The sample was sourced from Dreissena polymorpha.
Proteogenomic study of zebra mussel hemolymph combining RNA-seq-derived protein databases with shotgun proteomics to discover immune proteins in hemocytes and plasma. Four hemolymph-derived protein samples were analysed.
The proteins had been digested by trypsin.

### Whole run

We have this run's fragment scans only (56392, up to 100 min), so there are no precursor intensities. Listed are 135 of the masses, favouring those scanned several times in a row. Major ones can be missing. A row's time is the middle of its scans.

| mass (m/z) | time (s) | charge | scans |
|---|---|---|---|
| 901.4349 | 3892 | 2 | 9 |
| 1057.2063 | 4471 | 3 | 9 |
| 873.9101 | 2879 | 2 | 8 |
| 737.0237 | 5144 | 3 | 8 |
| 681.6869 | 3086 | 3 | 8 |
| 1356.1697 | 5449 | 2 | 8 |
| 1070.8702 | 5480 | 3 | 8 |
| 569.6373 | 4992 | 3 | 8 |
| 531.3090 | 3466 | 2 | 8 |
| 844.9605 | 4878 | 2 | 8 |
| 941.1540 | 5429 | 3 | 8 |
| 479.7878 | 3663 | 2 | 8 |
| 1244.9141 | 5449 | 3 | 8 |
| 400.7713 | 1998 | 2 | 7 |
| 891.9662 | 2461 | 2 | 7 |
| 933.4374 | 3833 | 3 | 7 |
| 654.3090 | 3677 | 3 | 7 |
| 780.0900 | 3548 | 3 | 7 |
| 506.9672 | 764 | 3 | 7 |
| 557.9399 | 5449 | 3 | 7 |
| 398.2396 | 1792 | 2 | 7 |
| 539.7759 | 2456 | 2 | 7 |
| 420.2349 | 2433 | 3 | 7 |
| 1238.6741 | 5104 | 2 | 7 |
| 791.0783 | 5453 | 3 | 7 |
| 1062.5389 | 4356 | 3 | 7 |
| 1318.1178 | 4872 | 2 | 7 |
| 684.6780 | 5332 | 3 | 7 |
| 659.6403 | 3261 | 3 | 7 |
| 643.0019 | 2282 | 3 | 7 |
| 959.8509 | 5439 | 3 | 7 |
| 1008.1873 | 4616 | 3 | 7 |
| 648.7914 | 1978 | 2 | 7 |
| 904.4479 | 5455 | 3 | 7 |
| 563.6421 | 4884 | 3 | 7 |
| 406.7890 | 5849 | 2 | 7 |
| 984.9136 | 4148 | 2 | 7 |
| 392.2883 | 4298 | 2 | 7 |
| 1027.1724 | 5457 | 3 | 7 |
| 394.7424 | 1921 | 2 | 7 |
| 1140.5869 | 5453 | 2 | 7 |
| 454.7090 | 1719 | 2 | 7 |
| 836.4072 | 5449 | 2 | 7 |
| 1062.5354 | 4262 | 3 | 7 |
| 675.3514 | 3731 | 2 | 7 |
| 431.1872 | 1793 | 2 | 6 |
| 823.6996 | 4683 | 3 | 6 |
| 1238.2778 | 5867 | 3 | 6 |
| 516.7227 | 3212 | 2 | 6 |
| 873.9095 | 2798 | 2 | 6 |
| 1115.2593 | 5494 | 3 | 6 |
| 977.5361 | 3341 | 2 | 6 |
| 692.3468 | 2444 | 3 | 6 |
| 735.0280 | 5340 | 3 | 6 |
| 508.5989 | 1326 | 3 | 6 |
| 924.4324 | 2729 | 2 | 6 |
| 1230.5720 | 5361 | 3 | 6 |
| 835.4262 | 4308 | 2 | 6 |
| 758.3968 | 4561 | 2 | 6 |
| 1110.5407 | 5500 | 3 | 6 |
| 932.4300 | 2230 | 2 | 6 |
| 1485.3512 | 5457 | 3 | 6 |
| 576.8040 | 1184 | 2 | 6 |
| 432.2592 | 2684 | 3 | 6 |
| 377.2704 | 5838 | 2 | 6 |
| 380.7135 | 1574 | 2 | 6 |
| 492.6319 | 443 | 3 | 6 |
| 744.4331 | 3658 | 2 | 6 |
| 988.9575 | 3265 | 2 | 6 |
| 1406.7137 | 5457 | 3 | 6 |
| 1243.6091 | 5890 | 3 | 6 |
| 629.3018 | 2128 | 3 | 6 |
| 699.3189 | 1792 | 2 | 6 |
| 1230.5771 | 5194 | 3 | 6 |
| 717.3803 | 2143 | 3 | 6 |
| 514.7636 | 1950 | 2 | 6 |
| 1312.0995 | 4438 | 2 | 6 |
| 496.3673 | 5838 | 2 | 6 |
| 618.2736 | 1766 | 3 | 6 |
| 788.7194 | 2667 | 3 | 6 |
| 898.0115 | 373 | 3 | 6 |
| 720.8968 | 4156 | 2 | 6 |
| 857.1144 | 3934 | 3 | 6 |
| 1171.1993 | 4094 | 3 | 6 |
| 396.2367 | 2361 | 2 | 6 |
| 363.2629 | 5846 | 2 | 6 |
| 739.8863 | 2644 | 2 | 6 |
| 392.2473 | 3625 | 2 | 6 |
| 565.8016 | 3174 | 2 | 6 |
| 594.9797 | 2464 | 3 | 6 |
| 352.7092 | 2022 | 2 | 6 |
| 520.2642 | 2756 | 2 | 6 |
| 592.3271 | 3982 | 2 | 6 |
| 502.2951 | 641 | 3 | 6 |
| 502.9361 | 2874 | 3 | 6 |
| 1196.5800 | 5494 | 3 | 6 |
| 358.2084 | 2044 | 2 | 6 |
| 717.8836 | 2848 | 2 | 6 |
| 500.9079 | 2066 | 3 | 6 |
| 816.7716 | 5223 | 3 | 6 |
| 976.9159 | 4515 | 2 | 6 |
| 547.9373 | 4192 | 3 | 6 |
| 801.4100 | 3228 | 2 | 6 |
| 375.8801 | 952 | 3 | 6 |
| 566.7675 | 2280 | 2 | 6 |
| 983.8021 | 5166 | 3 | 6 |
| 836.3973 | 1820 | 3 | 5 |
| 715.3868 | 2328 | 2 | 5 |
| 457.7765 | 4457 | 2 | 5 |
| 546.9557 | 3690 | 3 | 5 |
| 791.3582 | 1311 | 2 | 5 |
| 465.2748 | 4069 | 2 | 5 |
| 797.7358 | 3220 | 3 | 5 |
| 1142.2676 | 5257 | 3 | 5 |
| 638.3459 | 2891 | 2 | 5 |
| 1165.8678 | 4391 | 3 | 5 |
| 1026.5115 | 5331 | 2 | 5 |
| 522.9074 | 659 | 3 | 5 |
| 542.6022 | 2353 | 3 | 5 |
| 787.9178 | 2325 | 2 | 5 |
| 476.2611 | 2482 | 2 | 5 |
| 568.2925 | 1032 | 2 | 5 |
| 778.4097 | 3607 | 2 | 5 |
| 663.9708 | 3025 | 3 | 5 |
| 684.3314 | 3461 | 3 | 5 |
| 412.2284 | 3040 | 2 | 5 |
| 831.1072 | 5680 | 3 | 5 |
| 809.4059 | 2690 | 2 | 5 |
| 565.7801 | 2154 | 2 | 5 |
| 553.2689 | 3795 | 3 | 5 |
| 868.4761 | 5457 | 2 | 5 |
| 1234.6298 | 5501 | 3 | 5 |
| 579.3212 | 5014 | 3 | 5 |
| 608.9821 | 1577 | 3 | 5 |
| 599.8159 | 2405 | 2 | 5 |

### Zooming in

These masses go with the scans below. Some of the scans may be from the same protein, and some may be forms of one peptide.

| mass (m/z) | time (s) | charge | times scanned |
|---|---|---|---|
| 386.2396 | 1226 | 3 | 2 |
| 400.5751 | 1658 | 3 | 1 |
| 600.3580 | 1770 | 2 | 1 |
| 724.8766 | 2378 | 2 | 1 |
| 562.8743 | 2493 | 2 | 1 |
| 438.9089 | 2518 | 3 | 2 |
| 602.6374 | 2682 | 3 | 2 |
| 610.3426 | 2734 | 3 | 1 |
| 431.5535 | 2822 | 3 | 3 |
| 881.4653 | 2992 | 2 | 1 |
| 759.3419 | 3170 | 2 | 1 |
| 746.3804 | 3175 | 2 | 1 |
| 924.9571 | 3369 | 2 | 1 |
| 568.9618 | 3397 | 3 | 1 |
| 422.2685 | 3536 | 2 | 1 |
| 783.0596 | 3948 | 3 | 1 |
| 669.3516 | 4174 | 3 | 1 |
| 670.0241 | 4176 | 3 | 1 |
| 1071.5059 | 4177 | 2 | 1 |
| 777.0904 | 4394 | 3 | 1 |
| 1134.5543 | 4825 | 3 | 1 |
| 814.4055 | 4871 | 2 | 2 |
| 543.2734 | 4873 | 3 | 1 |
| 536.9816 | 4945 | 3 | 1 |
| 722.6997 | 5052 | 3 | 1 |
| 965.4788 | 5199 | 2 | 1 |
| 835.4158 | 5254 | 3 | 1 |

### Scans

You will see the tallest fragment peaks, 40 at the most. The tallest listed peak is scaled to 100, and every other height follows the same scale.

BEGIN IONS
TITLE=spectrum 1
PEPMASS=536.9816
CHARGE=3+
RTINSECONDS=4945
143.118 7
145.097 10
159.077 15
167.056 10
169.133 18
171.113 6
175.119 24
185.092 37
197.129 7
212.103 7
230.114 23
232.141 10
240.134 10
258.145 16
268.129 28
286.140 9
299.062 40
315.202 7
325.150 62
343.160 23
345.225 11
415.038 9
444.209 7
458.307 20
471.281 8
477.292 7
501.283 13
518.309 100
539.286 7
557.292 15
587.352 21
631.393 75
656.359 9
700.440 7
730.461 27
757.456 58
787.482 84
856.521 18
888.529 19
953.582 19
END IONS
Possible identities: {"TGAIVDVPVGLELLGR": "99%"}
Matched peaks: 518.309 is y10-NH3++ | 757.456 is y7 | 175.119 is y1 | 230.114 is b3 | 587.352 is y5 | 458.307 is y4 | 953.582 is y9 | 856.521 is y8 | 169.133 is int(VP-CO) | 159.077 is b2 | 557.292 is b6 | 345.225 is y3 | 232.141 is y2 | 656.359 is b7 | 212.103 is b3-H2O | 143.118 is int(GL-CO) | 700.440 is y6 | 197.129 is int(VP) | 539.286 is b6-H2O | 477.292 is y9++ | 171.113 is int(GL)

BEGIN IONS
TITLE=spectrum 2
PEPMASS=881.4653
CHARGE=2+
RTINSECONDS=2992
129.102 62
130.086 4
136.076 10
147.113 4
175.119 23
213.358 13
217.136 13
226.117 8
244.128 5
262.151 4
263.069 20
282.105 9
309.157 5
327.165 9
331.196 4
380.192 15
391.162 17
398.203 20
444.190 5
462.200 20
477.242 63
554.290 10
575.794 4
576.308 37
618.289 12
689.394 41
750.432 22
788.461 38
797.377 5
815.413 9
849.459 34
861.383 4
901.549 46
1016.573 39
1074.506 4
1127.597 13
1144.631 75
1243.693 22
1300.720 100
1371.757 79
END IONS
Possible identities: {"M[+15.9949]DKAGVQDIVLVGGSTR": "99%"}
Matched peaks: 1300.720 is y13 | 1371.757 is y14 | 1144.631 is y11 | 477.242 is y5 | 901.549 is y9 | 689.394 is y7 | 1016.573 is y10 | 788.461 is y8 | 576.308 is y6 | 849.459 is prec-CH4SO++ | 175.119 is y1 | 1243.693 is y12 | 750.432 is y15++ | 462.200 is b4 | 398.203 is b4-CH4SO | 263.069 is b2 | 391.162 is b3 | 1127.597 is y11-NH3 | 618.289 is b6 | 554.290 is b6-CH4SO | 327.165 is b3-CH4SO | 244.128 is int(DK) | 444.190 is b4-H2O | 797.377 is b8-CH4SO | 861.383 is b8

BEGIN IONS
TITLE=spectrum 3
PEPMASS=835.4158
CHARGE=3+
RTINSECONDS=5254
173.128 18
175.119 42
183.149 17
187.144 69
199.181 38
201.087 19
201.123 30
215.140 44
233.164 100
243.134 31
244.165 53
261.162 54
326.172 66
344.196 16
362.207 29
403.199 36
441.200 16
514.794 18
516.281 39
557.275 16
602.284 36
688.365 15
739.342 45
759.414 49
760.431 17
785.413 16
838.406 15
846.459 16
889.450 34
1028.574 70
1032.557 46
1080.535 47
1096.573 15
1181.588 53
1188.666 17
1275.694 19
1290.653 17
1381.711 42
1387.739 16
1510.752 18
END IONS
Possible identities: {"LFTIGDAEFESLTELVHYYEK": "90%"}
Matched peaks: 233.164 is a2 | 261.162 is b2 | 1181.588 is y9 | 1080.535 is y8 | 739.342 is y5 | 1381.711 is y11 | 602.284 is y4 | 362.207 is b3 | 1510.752 is y12 | 344.196 is b3-H2O | 838.406 is y6

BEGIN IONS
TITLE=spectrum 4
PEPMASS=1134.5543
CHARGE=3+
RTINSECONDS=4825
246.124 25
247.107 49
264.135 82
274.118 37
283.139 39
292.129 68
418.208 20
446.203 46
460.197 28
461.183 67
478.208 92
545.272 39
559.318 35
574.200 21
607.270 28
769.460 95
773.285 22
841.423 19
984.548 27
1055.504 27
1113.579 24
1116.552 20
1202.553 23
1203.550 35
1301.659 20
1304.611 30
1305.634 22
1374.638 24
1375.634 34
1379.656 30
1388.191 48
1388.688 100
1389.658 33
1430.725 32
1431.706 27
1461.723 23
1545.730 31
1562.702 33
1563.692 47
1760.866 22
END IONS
Possible identities: {"QYWFPANYVVELESKDESTENTPLGNLQK at M+2": "90%"}
Matched peaks: 1388.688 is y25++ iso1 | 769.460 is y7 | 478.208 is b3 | 264.135 is a2 | 292.129 is b2 | 461.183 is b3-NH3 | 1388.191 is y25++ | 446.203 is int(PANY) | 545.272 is int(PANYV) | 283.139 is int(PAN) | 274.118 is b2-H2O | 559.318 is y5 | 1430.725 is y13 | 1545.730 is y14 | 1379.656 is b11-H2O | 460.197 is b3-H2O | 607.270 is b4-H2O | 984.548 is y9 | 1113.579 is y10 | 1461.723 is y26++ | 1760.866 is y16 | 1301.659 is y12

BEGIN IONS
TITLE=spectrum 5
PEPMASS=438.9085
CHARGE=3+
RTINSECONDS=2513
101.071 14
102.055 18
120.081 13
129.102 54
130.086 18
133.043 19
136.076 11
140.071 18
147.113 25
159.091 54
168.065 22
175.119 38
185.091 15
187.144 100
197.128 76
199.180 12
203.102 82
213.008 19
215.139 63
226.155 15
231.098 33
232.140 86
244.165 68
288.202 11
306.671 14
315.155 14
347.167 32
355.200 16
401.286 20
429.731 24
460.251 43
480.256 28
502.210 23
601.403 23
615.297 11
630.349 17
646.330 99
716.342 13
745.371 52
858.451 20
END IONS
Possible identities: {"ELLTLDEKEPK": "99%"}
Matched peaks: 244.165 is y2 | 215.139 is a2 | 129.102 is y1-H2O | 745.371 is y6 | 480.256 is y8++ | 147.113 is y1 | 429.731 is y7++ | 502.210 is int(DEKE) | 858.451 is y7 | 102.055 is a1 | 130.086 is y1-NH3 | 630.349 is y5 | 355.200 is y3-H2O | 226.155 is y2-H2O | 306.671 is y5-H2O++

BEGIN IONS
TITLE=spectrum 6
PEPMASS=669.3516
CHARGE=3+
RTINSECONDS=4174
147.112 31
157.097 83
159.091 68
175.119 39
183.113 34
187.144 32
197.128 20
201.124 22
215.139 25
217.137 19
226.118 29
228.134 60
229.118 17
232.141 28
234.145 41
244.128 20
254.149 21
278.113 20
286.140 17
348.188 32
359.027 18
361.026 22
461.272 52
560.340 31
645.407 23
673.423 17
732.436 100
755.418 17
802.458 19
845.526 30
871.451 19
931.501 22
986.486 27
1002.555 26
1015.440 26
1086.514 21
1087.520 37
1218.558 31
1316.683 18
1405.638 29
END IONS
Possible identities: {"GVAAFDKWQAEELVLNSK at M+1": "99%"}
Matched peaks: 157.097 is b2 | 159.091 is W immonium | 228.134 is b3 | 461.272 is y4 | 234.145 is y2 | 348.188 is y3 | 147.112 is y1 | 560.340 is y5 | 1002.555 is y9 | 931.501 is y8 | 244.128 is int(DK) | 1316.683 is y11 | 673.423 is y6

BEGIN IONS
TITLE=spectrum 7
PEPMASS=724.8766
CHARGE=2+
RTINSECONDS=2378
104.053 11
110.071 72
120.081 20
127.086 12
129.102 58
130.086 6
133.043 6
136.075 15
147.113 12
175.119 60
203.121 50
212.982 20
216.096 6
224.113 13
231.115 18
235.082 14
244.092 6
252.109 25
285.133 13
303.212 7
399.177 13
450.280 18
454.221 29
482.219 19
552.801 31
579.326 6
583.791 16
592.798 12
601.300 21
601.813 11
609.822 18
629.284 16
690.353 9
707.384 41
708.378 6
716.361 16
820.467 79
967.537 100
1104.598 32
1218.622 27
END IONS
Possible identities: {"MVNHFIQEFKR": "99%"}
Matched peaks: 967.537 is y7 | 820.467 is y6 | 110.071 is H immonium | 175.119 is y1 | 203.121 is a2 | 707.384 is y5 | 1104.598 is y8 | 552.801 is y8++ | 454.221 is a4 | 1218.622 is y9 | 252.109 is int(NH) | 120.081 is F immonium | 482.219 is b4 | 450.280 is y3 | 231.115 is b2 | 609.822 is y9++ | 716.361 is prec-NH3++ | 629.284 is b5 | 285.133 is int(HF) | 399.177 is int(NHF) | 224.113 is int(NH-CO) | 104.053 is M immonium | 690.353 is y5-NH3 | 303.212 is y2 | 579.326 is y4

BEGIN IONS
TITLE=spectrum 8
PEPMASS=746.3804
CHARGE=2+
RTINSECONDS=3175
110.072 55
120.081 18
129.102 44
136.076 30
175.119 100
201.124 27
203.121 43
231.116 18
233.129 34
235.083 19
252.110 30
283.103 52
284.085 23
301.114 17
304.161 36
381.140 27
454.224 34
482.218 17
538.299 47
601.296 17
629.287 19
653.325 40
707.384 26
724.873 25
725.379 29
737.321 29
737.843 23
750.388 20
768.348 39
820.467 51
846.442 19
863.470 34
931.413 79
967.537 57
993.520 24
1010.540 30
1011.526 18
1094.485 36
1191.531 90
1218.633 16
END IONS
Compared with scan 7, this peptide measures about 43.01 Da heavier. Recurring here: scan 7's b2, b4, b5 and y1. Shifted by that mass: that scan's y5 to 750.388, y6 to 863.470, y7 to 1010.540.
Possible identities: {"MVNHFIQEFK[+43.0058]R": "85%"}
Matched peaks: 175.119 is y1 | 110.072 is H immonium | 203.121 is a2 | 863.470 is y6 | 454.224 is a4 | 1010.540 is y7 | 993.520 is y7-NH3 | 750.388 is y5 | 629.287 is b5 | 846.442 is y6-NH3 | 231.116 is b2 | 120.081 is F immonium | 482.218 is b4

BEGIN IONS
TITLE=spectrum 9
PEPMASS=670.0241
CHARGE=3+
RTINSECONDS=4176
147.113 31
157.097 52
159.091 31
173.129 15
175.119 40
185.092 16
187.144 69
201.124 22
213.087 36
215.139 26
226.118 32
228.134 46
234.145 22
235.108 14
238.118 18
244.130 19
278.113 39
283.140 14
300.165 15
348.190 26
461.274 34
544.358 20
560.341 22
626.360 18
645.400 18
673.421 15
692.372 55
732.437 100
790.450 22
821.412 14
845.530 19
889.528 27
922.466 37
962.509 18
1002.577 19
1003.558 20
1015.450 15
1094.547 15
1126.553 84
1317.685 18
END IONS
Possible identities: {"GVAAFDKWQAEELVLNSK at M+3": "90%"}
Matched peaks: 157.097 is b2 | 228.134 is b3 | 461.274 is y4 | 147.113 is y1 | 159.091 is W immonium | 348.190 is y3 | 234.145 is y2 | 560.341 is y5 | 673.421 is y6

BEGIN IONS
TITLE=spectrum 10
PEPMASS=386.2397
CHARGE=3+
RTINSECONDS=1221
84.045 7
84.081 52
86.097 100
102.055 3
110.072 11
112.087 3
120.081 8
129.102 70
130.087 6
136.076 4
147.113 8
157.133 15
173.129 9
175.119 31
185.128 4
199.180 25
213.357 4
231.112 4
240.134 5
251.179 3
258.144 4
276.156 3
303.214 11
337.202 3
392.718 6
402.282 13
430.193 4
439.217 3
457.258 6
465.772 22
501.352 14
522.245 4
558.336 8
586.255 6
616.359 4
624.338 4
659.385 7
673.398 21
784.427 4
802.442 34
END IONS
Possible identities: {"LIKEGDVVKR": "99%"}
Matched peaks: 86.097 is L/I immonium | 84.081 is K-NH3 immonium | 802.442 is y7 | 175.119 is y1 | 199.180 is a2 | 465.772 is y8++ | 673.398 is y6 | 501.352 is y4 | 402.282 is y3 | 303.214 is y2 | 84.045 is E-H2O immonium | 457.258 is y8-NH3++ | 392.718 is y7-H2O++ | 240.134 is int(KE-H2O) | 430.193 is int(KEGD) | 258.144 is int(KE) | 784.427 is y7-H2O | 251.179 is y4++ | 102.055 is E immonium | 337.202 is y6++ | 112.087 is R-NH3 immonium

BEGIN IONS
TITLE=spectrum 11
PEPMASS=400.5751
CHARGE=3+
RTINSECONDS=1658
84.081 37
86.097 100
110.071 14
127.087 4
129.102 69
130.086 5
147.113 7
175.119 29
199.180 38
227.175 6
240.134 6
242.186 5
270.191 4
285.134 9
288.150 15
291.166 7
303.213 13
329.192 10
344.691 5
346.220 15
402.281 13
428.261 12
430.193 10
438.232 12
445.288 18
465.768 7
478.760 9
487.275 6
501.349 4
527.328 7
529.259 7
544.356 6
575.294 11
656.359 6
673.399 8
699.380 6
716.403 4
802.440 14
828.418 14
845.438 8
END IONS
Relative to scan 10, this peptide measures about 43.01 Da heavier. Shared peaks include that scan's y1. Shifted by that mass, divided by the ion's charge: scan 10's y2 to 346.220, y3 to 445.288, y4 to 544.356, y6 to 716.403, y8++ to 487.275.
Possible identities: {"LIKEGDVVK[+43.0058]R": "90%"}
Matched peaks: 86.097 is L/I immonium | 199.180 is a2 | 84.081 is K-NH3 immonium | 175.119 is y1 | 445.288 is y3 | 346.220 is y2 | 828.418 is y7-NH3 | 428.261 is y3-NH3 | 430.193 is int(KEGD) | 329.192 is y2-NH3 | 478.760 is y8-NH3++ | 527.328 is y4-NH3 | 656.359 is b6 | 699.380 is y6-NH3 | 227.175 is b2 | 487.275 is y8++ | 544.356 is y4 | 242.186 is int(IK) | 716.403 is y6

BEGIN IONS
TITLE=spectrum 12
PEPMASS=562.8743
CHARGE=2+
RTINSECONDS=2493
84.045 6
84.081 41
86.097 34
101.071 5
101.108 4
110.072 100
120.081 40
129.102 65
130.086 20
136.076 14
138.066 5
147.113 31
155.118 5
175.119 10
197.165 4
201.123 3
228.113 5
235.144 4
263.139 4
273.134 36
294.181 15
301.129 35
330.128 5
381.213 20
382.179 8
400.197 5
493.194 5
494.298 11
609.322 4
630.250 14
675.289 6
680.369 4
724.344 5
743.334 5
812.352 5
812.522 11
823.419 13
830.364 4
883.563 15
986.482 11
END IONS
Possible identities: {"KIAPTVGVLVK": "90%"}
Matched peaks: 129.102 is y1-H2O | 84.081 is K-NH3 immonium | 86.097 is L/I immonium | 147.113 is y1 | 130.086 is y1-NH3 | 883.563 is y9 | 812.522 is y8 | 494.298 is b5-NH3 | 101.108 is a1
Further peaks fit a co-eluting peptide: HYVDDISFK/2 at m/z 562.27, with 294.181 is y2 | 301.129 is b2 | 381.213 is y3 | 400.197 is b3 | 609.322 is y5 | 630.250 is b5 | 743.334 is b6 | 823.419 is y7 | 830.364 is b7 | 986.482 is y8

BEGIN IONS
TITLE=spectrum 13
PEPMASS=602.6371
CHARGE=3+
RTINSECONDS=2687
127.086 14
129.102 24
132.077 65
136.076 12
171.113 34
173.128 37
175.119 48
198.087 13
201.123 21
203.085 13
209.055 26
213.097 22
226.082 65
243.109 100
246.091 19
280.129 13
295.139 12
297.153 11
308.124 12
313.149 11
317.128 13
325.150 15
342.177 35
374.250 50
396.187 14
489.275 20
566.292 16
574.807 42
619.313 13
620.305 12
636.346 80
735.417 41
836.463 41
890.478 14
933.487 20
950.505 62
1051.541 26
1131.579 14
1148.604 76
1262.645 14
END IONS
Possible identities: {"NQVAMNPTNTVFDAKR": "99%"}
Matched peaks: 243.109 is b2 | 636.346 is y5 | 1148.604 is y10 | 226.082 is b2-NH3 | 950.505 is y8 | 374.250 is y3 | 175.119 is y1 | 574.807 is y10++ | 735.417 is y6 | 836.463 is y7 | 173.128 is int(TV-CO) | 342.177 is b3 | 171.113 is int(VA) | 201.123 is int(TV) | 489.275 is y4 | 933.487 is y8-NH3 | 246.091 is int(MN) | 566.292 is y10-NH3++ | 325.150 is b3-NH3 | 396.187 is b4-NH3 | 1131.579 is y10-NH3 | 1262.645 is y11 | 619.313 is y5-NH3 | 203.085 is int(AM) | 317.128 is int(AMN) | 295.139 is int(NPT-H2O) | 313.149 is int(NPT)

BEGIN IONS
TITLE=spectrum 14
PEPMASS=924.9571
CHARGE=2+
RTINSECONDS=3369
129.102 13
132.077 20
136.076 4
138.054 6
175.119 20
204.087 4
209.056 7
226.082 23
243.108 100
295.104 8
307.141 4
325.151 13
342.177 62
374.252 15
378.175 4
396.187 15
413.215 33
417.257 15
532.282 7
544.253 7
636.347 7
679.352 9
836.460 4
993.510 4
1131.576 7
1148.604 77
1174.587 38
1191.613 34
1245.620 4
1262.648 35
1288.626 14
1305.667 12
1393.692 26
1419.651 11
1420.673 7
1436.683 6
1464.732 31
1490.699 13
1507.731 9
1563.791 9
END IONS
Against scan 13, the neutral mass is about 43.01 Da heavier. The peaks in common include scan 13's b2, b3 and y1. Shifted by that mass: scan 13's y3 to 417.257, y4 to 532.282, y5 to 679.352, y8 to 993.510, y10 to 1191.613.
Possible identities: {"NQVAMNPTNTVFDAK[+43.0058]R": "85%"}
Matched peaks: 243.108 is b2 | 342.177 is b3 | 1174.587 is y10-NH3 | 1191.613 is y10 | 413.215 is b4 | 226.082 is b2-NH3 | 175.119 is y1 | 417.257 is y3 | 396.187 is b4-NH3 | 1288.626 is y11-NH3 | 1490.699 is y13-NH3 | 325.151 is b3-NH3 | 679.352 is y5 | 1507.731 is y13 | 532.282 is y4 | 544.253 is b5 | 1436.683 is y12 | 993.510 is y8

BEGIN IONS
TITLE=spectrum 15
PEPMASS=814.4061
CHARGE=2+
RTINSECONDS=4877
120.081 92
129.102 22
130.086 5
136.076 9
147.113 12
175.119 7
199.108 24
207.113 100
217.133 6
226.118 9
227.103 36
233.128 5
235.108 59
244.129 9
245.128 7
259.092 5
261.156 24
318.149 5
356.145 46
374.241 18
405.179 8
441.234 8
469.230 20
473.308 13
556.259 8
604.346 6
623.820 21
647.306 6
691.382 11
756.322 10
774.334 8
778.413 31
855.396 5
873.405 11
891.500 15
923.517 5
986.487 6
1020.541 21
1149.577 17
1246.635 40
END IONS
Possible identities: {"SFFPEEISSMVLNK": "99%"}
Matched peaks: 207.113 is a2 | 120.081 is F immonium | 235.108 is b2 | 356.145 is int(PEE) | 1246.635 is y11 | 227.103 is int(PE) | 778.413 is y7 | 261.156 is y2 | 199.108 is int(PE-CO) | 129.102 is y1-H2O | 1020.541 is y9 | 623.820 is y11++ | 469.230 is int(PEEI) | 374.241 is y3 | 1149.577 is y10 | 891.500 is y8 | 473.308 is y4 | 147.113 is y1 | 691.382 is y6 | 244.129 is y2-NH3 | 556.259 is int(PEEIS) | 405.179 is int(SSMV) | 245.128 is int(FP) | 604.346 is y5 | 217.133 is int(FP-CO) | 130.086 is y1-NH3 | 259.092 is int(EE) | 318.149 is int(SMV)

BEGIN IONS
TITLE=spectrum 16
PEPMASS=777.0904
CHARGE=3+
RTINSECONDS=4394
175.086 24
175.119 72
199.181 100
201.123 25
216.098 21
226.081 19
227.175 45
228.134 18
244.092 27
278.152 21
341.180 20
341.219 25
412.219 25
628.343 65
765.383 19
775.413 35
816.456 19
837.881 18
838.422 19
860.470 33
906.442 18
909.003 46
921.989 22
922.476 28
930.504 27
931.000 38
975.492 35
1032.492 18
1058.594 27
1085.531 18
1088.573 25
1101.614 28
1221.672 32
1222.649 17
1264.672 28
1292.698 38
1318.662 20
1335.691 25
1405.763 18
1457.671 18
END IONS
Possible identities: no reliable match

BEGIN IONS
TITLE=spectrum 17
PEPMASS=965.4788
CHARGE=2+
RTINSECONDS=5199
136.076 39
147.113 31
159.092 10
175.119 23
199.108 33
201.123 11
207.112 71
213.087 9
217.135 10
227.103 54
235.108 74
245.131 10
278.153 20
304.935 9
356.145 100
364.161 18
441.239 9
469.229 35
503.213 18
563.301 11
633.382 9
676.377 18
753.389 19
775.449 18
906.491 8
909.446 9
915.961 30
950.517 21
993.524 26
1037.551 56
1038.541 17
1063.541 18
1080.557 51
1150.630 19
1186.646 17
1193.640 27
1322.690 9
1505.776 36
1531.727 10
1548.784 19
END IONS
Compared with scan 15, this peptide measures about 302.15 Da heavier. The peaks in common include that scan's b2 and y1. Moved by the same mass: scan 15's y2 to 563.301 (y4 here), y3 to 676.377 (y5 here), y4 to 775.449 (y6 here), y5 to 906.491 (y7 here), y6 to 993.524 (y8 here).
Possible identities: {"SFFPEEISSMVLNK[+43.0058]MK": "85%"}
Matched peaks: 356.145 is int(PEE) | 235.108 is b2 | 207.112 is a2 | 227.103 is int(PE) | 1080.557 is y9 | 469.229 is int(PEEI) | 199.108 is int(PE-CO) | 147.113 is y1 | 1193.640 is y10 | 993.524 is y8 | 278.153 is y2 | 1548.784 is y13 | 503.213 is int(FPEE) | 775.449 is y6 | 1063.541 is y9-NH3 | 364.161 is b3-H2O | 676.377 is y5 | 563.301 is y4 | 201.123 is int(IS) | 217.135 is int(FP-CO) | 245.131 is int(FP) | 1322.690 is y11 | 906.491 is y7

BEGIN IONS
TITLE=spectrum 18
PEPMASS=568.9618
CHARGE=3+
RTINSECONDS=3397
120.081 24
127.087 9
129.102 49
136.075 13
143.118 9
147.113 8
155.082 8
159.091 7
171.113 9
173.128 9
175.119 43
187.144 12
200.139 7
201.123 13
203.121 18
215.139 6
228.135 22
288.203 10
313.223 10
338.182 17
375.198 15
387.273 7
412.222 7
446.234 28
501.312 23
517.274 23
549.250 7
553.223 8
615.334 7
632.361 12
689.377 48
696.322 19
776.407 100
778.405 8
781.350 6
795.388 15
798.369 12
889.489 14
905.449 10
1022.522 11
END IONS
Possible identities: {"QATK[+43.0058]DAGTISGMNVLR": "80%"}
Matched peaks: 776.407 is y7 | 689.377 is y6 | 175.119 is y1 | 501.312 is y4 | 889.489 is y8 | 201.123 is int(IS) | 187.144 is int(TI-CO) | 798.369 is b8-H2O | 632.361 is y5 | 288.203 is y2 | 173.128 is int(IS-CO) | 615.334 is y5-NH3 | 387.273 is y3 | 215.139 is int(TI)

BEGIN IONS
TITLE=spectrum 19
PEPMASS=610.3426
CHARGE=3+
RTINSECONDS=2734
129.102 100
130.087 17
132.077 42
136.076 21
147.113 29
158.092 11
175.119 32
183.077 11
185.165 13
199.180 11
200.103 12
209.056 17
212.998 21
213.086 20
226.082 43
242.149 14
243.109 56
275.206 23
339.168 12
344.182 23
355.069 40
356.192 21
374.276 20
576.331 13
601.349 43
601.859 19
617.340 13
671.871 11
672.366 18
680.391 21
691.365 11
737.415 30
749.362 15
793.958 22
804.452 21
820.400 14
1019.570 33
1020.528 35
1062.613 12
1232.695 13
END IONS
Possible identities: {"NQLLQNVSKLDSDVKK": "99%"}
Matched peaks: 129.102 is y1-H2O | 243.109 is b2 | 226.082 is b2-NH3 | 1019.570 is y9 | 737.415 is y13++ | 147.113 is y1 | 275.206 is y2 | 793.958 is y14++ | 804.452 is y7 | 356.192 is b3 | 374.276 is y3 | 672.366 is y12-NH3++ | 130.087 is y1-NH3 | 242.149 is int(QL) | 1232.695 is y11 | 576.331 is y5 | 339.168 is b3-NH3 | 691.365 is y6 | 671.871 is y12-H2O++

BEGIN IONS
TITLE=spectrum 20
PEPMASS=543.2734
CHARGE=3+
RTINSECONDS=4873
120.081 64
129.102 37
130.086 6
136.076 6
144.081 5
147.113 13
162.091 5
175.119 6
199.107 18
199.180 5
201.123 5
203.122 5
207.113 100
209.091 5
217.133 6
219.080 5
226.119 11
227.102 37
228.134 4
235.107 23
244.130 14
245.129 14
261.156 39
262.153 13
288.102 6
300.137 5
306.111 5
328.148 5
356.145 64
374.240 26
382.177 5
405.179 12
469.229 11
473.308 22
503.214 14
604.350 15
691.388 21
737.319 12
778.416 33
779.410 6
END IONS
Same neutral mass as scan 15, at another charge and at about the same time. The peaks in common include scan 15's b2, y1, y2, y3, y4, y5, y6 and y7.
Possible identities: {"SFFPEEISSMVLNK": "99%"}
Matched peaks: 207.113 is a2 | 356.145 is int(PEE) | 120.081 is F immonium | 261.156 is y2 | 129.102 is y1-H2O | 227.102 is int(PE) | 778.416 is y7 | 374.240 is y3 | 235.107 is b2 | 473.308 is y4 | 691.388 is y6 | 199.107 is int(PE-CO) | 604.350 is y5 | 244.130 is y2-NH3 | 245.129 is int(FP) | 503.214 is int(FPEE) | 147.113 is y1 | 737.319 is b6 | 405.179 is int(SSMV) | 469.229 is int(PEEI) | 288.102 is int(SSM-H2O) | 130.086 is y1-NH3 | 217.133 is int(FP-CO) | 306.111 is int(SSM) | 382.177 is b3 | 219.080 is int(SM) | 201.123 is int(IS) | 209.091 is int(PE-H2O) | 228.134 is int(LN)

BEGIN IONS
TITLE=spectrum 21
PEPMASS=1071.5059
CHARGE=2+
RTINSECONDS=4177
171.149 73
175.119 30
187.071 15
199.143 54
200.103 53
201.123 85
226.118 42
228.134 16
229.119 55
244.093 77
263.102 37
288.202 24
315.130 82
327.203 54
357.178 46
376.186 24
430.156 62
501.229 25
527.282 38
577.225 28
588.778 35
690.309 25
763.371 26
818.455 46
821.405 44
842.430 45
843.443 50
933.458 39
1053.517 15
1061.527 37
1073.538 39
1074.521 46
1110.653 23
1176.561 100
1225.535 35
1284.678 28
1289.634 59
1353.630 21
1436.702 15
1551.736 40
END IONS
Possible identities: {"VVQAEKYDQDLFDAQDLSG at M+1": "99%"}
Matched peaks: 1176.561 is b10 | 315.130 is int(DAQ) | 171.149 is a2 | 430.156 is int(DAQD) | 1289.634 is b11 | 199.143 is b2 | 327.203 is b3 | 357.178 is int(QDL) | 1551.736 is b13 | 933.458 is b8 | 527.282 is b5 | 1061.527 is b9 | 588.778 is b10++ | 501.229 is y5-H2O | 376.186 is int(DLF) | 1436.702 is b12

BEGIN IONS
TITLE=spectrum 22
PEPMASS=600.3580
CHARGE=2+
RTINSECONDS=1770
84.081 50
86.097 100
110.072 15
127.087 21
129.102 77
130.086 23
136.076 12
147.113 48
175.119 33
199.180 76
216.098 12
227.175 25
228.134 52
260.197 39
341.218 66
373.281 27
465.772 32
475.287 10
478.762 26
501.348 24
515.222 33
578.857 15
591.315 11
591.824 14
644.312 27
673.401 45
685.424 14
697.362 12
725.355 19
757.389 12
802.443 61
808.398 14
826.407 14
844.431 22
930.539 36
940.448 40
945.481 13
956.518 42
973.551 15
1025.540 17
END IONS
Possible identities: {"LIK[+43.0058]EGDVVKR": "50%", "[+43.0058]-LIKEGDVVKR": "30%"}
The fragments leave the site open.
Matched peaks (top candidate): 86.097 is L/I immonium | 199.180 is a2 | 802.443 is y7 | 84.081 is K-NH3 immonium | 673.401 is y6 | 956.518 is y8-NH3 | 175.119 is y1 | 478.762 is y8-NH3++ | 227.175 is b2 | 501.348 is y4 | 973.551 is y8

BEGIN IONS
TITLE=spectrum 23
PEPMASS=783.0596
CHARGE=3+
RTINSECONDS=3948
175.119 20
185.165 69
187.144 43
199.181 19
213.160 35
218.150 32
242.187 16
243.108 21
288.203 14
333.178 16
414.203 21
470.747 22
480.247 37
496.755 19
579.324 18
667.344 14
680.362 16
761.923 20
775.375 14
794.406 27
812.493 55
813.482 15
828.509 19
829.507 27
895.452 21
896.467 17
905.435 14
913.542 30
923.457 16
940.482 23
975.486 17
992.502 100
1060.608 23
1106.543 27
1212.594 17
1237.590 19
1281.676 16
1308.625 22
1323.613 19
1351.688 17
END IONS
Possible identities: {"LVGDAAK[+43.0058]NQVAMNPTNTVFDAK": "90%"}
Matched peaks: 992.502 is y9 | 185.165 is a2 | 480.247 is y4 | 213.160 is b2 | 218.150 is y2 | 1106.543 is y10 | 794.406 is y7 | 940.482 is b9 | 470.747 is b9++ | 1308.625 is y12 | 243.108 is int(NQ) | 895.452 is y8 | 1237.590 is y11 | 496.755 is y9++ | 975.486 is y9-NH3 | 242.187 is a3 | 680.362 is y6 | 333.178 is y3 | 923.457 is b9-NH3

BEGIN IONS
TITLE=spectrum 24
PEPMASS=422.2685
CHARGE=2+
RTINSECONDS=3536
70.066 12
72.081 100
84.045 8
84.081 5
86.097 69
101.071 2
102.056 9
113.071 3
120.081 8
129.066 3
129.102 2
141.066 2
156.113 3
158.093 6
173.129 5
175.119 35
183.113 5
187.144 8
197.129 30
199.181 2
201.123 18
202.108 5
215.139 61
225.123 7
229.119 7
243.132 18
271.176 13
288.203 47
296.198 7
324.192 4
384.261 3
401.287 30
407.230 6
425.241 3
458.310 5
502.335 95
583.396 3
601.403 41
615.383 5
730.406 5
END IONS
Possible identities: {"ELVTLLR": "99%"}
Matched peaks: 72.081 is V immonium | 502.335 is y4 | 86.097 is L/I immonium | 215.139 is a2 | 288.203 is y2 | 601.403 is y5 | 175.119 is y1 | 401.287 is y3 | 201.123 is int(VT) | 243.132 is b2 | 271.176 is y2-NH3 | 102.056 is a1 | 84.045 is E-H2O immonium | 225.123 is b2-H2O | 158.093 is y1-NH3 | 173.129 is int(VT-CO) | 183.113 is int(VT-H2O) | 324.192 is b3-H2O | 583.396 is y5-H2O | 425.241 is b4-H2O | 384.261 is y3-NH3

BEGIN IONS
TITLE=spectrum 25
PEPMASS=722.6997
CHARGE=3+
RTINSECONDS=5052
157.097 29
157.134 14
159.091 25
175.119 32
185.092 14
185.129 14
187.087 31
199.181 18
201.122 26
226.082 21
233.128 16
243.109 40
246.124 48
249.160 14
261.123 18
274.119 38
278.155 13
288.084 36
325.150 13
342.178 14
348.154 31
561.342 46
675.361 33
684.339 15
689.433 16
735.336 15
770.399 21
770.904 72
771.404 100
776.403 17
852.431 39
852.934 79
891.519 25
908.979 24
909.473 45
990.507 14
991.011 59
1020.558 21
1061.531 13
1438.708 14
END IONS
Possible identities: {"SWNQVLADTMEAMKPFGIK": "90%"}
Matched peaks: 246.124 is a2 | 561.342 is y5 | 274.119 is b2 | 159.091 is W immonium | 891.519 is y8 | 1020.558 is y9 | 776.403 is y14++ | 689.433 is y6 | 684.339 is y12++ | 1438.708 is y13 | 342.178 is int(NQV)

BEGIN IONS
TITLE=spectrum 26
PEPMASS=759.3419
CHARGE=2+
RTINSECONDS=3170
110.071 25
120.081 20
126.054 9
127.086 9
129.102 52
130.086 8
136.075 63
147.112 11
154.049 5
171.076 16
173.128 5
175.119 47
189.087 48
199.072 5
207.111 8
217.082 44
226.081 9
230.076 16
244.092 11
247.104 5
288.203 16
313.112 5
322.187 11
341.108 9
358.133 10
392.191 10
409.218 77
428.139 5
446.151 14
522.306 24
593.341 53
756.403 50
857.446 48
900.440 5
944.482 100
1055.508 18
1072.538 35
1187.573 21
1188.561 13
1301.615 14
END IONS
Possible identities: {"SENDQSTYAISFR": "90%"}
Matched peaks: 944.482 is y8 | 409.218 is y3 | 136.075 is Y immonium | 593.341 is y5 | 756.403 is y6 | 857.446 is y7 | 189.087 is a2 | 175.119 is y1 | 217.082 is b2 | 1072.538 is y9 | 522.306 is y4 | 1187.573 is y10 | 120.081 is F immonium | 1055.508 is y9-NH3 | 230.076 is int(ND) | 1301.615 is y11 | 446.151 is b4 | 244.092 is int(EN) | 322.187 is y2 | 392.191 is y3-NH3 | 358.133 is int(NDQ) | 226.081 is int(EN-H2O) | 313.112 is b3-H2O | 428.139 is b4-H2O | 199.072 is b2-H2O

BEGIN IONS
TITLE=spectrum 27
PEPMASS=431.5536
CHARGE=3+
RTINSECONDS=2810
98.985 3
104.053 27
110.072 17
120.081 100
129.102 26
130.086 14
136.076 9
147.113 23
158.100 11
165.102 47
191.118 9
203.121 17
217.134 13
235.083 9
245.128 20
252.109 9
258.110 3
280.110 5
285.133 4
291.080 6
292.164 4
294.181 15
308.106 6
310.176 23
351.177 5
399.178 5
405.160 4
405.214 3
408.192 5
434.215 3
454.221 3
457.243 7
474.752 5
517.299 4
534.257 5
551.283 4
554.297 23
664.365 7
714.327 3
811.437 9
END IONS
Compared with scan 7, the neutral mass is about 156.10 Da lighter. Shifted by that mass: scan 7's y2 to 147.113 (y1 here), y3 to 294.181 (y2 here), y5 to 551.283 (y4 here), y6 to 664.365 (y5 here), y7 to 811.437 (y6 here).
Possible identities: {"MVNHFIQEFK": "99%"}
Matched peaks: 120.081 is F immonium | 104.053 is M immonium | 129.102 is y1-H2O | 147.113 is y1 | 203.121 is a2 | 110.072 is H immonium | 294.181 is y2 | 130.086 is y1-NH3 | 252.109 is int(NH) | 811.437 is y6 | 664.365 is y5 | 351.177 is int(VNH) | 534.257 is y4-NH3 | 474.752 is y7++ | 399.178 is int(NHF) | 551.283 is y4 | 285.133 is int(HF) | 258.110 is int(QE) | 405.214 is y3-H2O

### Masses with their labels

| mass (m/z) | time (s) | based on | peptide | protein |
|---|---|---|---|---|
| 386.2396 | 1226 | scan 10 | LIKEGDVVKR | ATPase F1/V1/A1 complex alpha/beta subunit N-terminal domain-containing protein (A0A9D4KHA9) |
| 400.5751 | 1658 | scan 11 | LIKEGDVVK[+43.0058]R | ATPase F1/V1/A1 complex alpha/beta subunit N-terminal domain-containing protein (A0A9D4KHA9) |
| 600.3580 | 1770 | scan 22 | LIK[+43.0058]EGDVVKR (only a guess) | ATPase F1/V1/A1 complex alpha/beta subunit N-terminal domain-containing protein (A0A9D4KHA9), if the peptide is right |
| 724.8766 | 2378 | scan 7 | MVNHFIQEFKR | Heat shock protein 70 (A0A9D3YM93) |
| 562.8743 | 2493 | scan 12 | KIAPTVGVLVK | Mitochondria-eating protein (A0A9D4HCR6) |
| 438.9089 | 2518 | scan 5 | ELLTLDEKEPK | Small ribosomal subunit protein uS4 (A0A9D4M6J5) |
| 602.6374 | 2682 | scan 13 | NQVAMNPTNTVFDAKR | Heat shock protein 70 (A0A9D3YM93) |
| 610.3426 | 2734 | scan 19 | NQLLQNVSKLDSDVKK | Mitochondria-eating protein (A0A9D4HCR6) |
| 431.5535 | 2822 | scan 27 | MVNHFIQEFK | Heat shock protein 70 (A0A9D3YM93) |
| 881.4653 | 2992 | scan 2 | M[+15.9949]DKAGVQDIVLVGGSTR | Heat shock protein 70 (A0A9D3YM93) |
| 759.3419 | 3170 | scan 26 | SENDQSTYAISFR | phosphoinositide phospholipase C (A0A9D4E664) |
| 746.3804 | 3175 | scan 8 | MVNHFIQEFK[+43.0058]R | Heat shock protein 70 (A0A9D3YM93) |
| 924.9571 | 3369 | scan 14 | NQVAMNPTNTVFDAK[+43.0058]R | Heat shock protein 70 (A0A9D3YM93) |
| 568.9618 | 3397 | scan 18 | QATK[+43.0058]DAGTISGMNVLR (uncertain) | Heat shock protein 70 (A0A9D3YM93), if the peptide is right |
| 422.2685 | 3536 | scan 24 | ELVTLLR | 2-amino-3-ketobutyrate coenzyme A ligase, mitochondrial (A0A9D4MWQ9) |
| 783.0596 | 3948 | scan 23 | LVGDAAK[+43.0058]NQVAMNPTNTVFDAK | Heat shock protein 70 (A0A9D3YM93) |
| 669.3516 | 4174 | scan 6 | GVAAFDKWQAEELVLNSK at M+1 | Cysteine--tRNA ligase, cytoplasmic (A0A9D4NCL4) |
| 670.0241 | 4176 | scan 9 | GVAAFDKWQAEELVLNSK at M+3 | Cysteine--tRNA ligase, cytoplasmic (A0A9D4NCL4) |
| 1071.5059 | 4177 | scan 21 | VVQAEKYDQDLFDAQDLSG at M+1 | RRM domain-containing protein (A0A9D4EMS3) |
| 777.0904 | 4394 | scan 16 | no label | - |
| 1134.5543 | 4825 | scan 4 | QYWFPANYVVELESKDESTENTPLGNLQK at M+2 | phosphoinositide phospholipase C (A0A9D4E664) |
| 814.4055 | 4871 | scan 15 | SFFPEEISSMVLNK | Heat shock protein 70 (A0A9D3YM93) |
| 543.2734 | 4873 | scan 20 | SFFPEEISSMVLNK | Heat shock protein 70 (A0A9D3YM93) |
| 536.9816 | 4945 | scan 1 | TGAIVDVPVGLELLGR | ATPase F1/V1/A1 complex alpha/beta subunit N-terminal domain-containing protein (A0A9D4KHA9) |
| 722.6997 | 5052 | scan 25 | SWNQVLADTMEAMKPFGIK | Cysteine--tRNA ligase, cytoplasmic (A0A9D4NCL4) |
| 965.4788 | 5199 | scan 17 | SFFPEEISSMVLNK[+43.0058]MK | Heat shock protein 70 (A0A9D3YM93) |
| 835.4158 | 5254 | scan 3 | LFTIGDAEFESLTELVHYYEK | phosphoinositide phospholipase C (A0A9D4E664) |

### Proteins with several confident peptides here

- Scans 1, 10 and 11: 2 peptides of ATPase F1/V1/A1 complex alpha/beta subunit N-terminal domain-containing protein (DPMN_112924, A0A9D4KHA9). These scans cover residues 20-45 of its 68 residues. Scan 22 may belong here too.
- Scans 2, 7, 8, 13, 14, 15, 17, 20, 23 and 27: 7 peptides of Heat shock protein 70 (DPMN_076441, A0A9D3YM93). These scans cover residues 50-72, 113-128, 237-247 and 326-342 of its 445 residues. Scan 18 may belong here too.
- Scans 3, 4 and 26: 3 peptides of phosphoinositide phospholipase C (DPMN_174369, A0A9D4E664). These scans cover residues 173-185, 201-221 and 313-341 of its 477 residues.
- Scans 6, 9 and 25: 2 peptides of Cysteine--tRNA ligase, cytoplasmic (DPMN_014890, A0A9D4NCL4). These scans cover residues 119-137 and 473-490 of its 741 residues.
- Scans 12 and 19: 2 peptides of Mitochondria-eating protein (DPMN_104258, A0A9D4HCR6). These scans cover residues 73-88 and 244-254 of its 354 residues.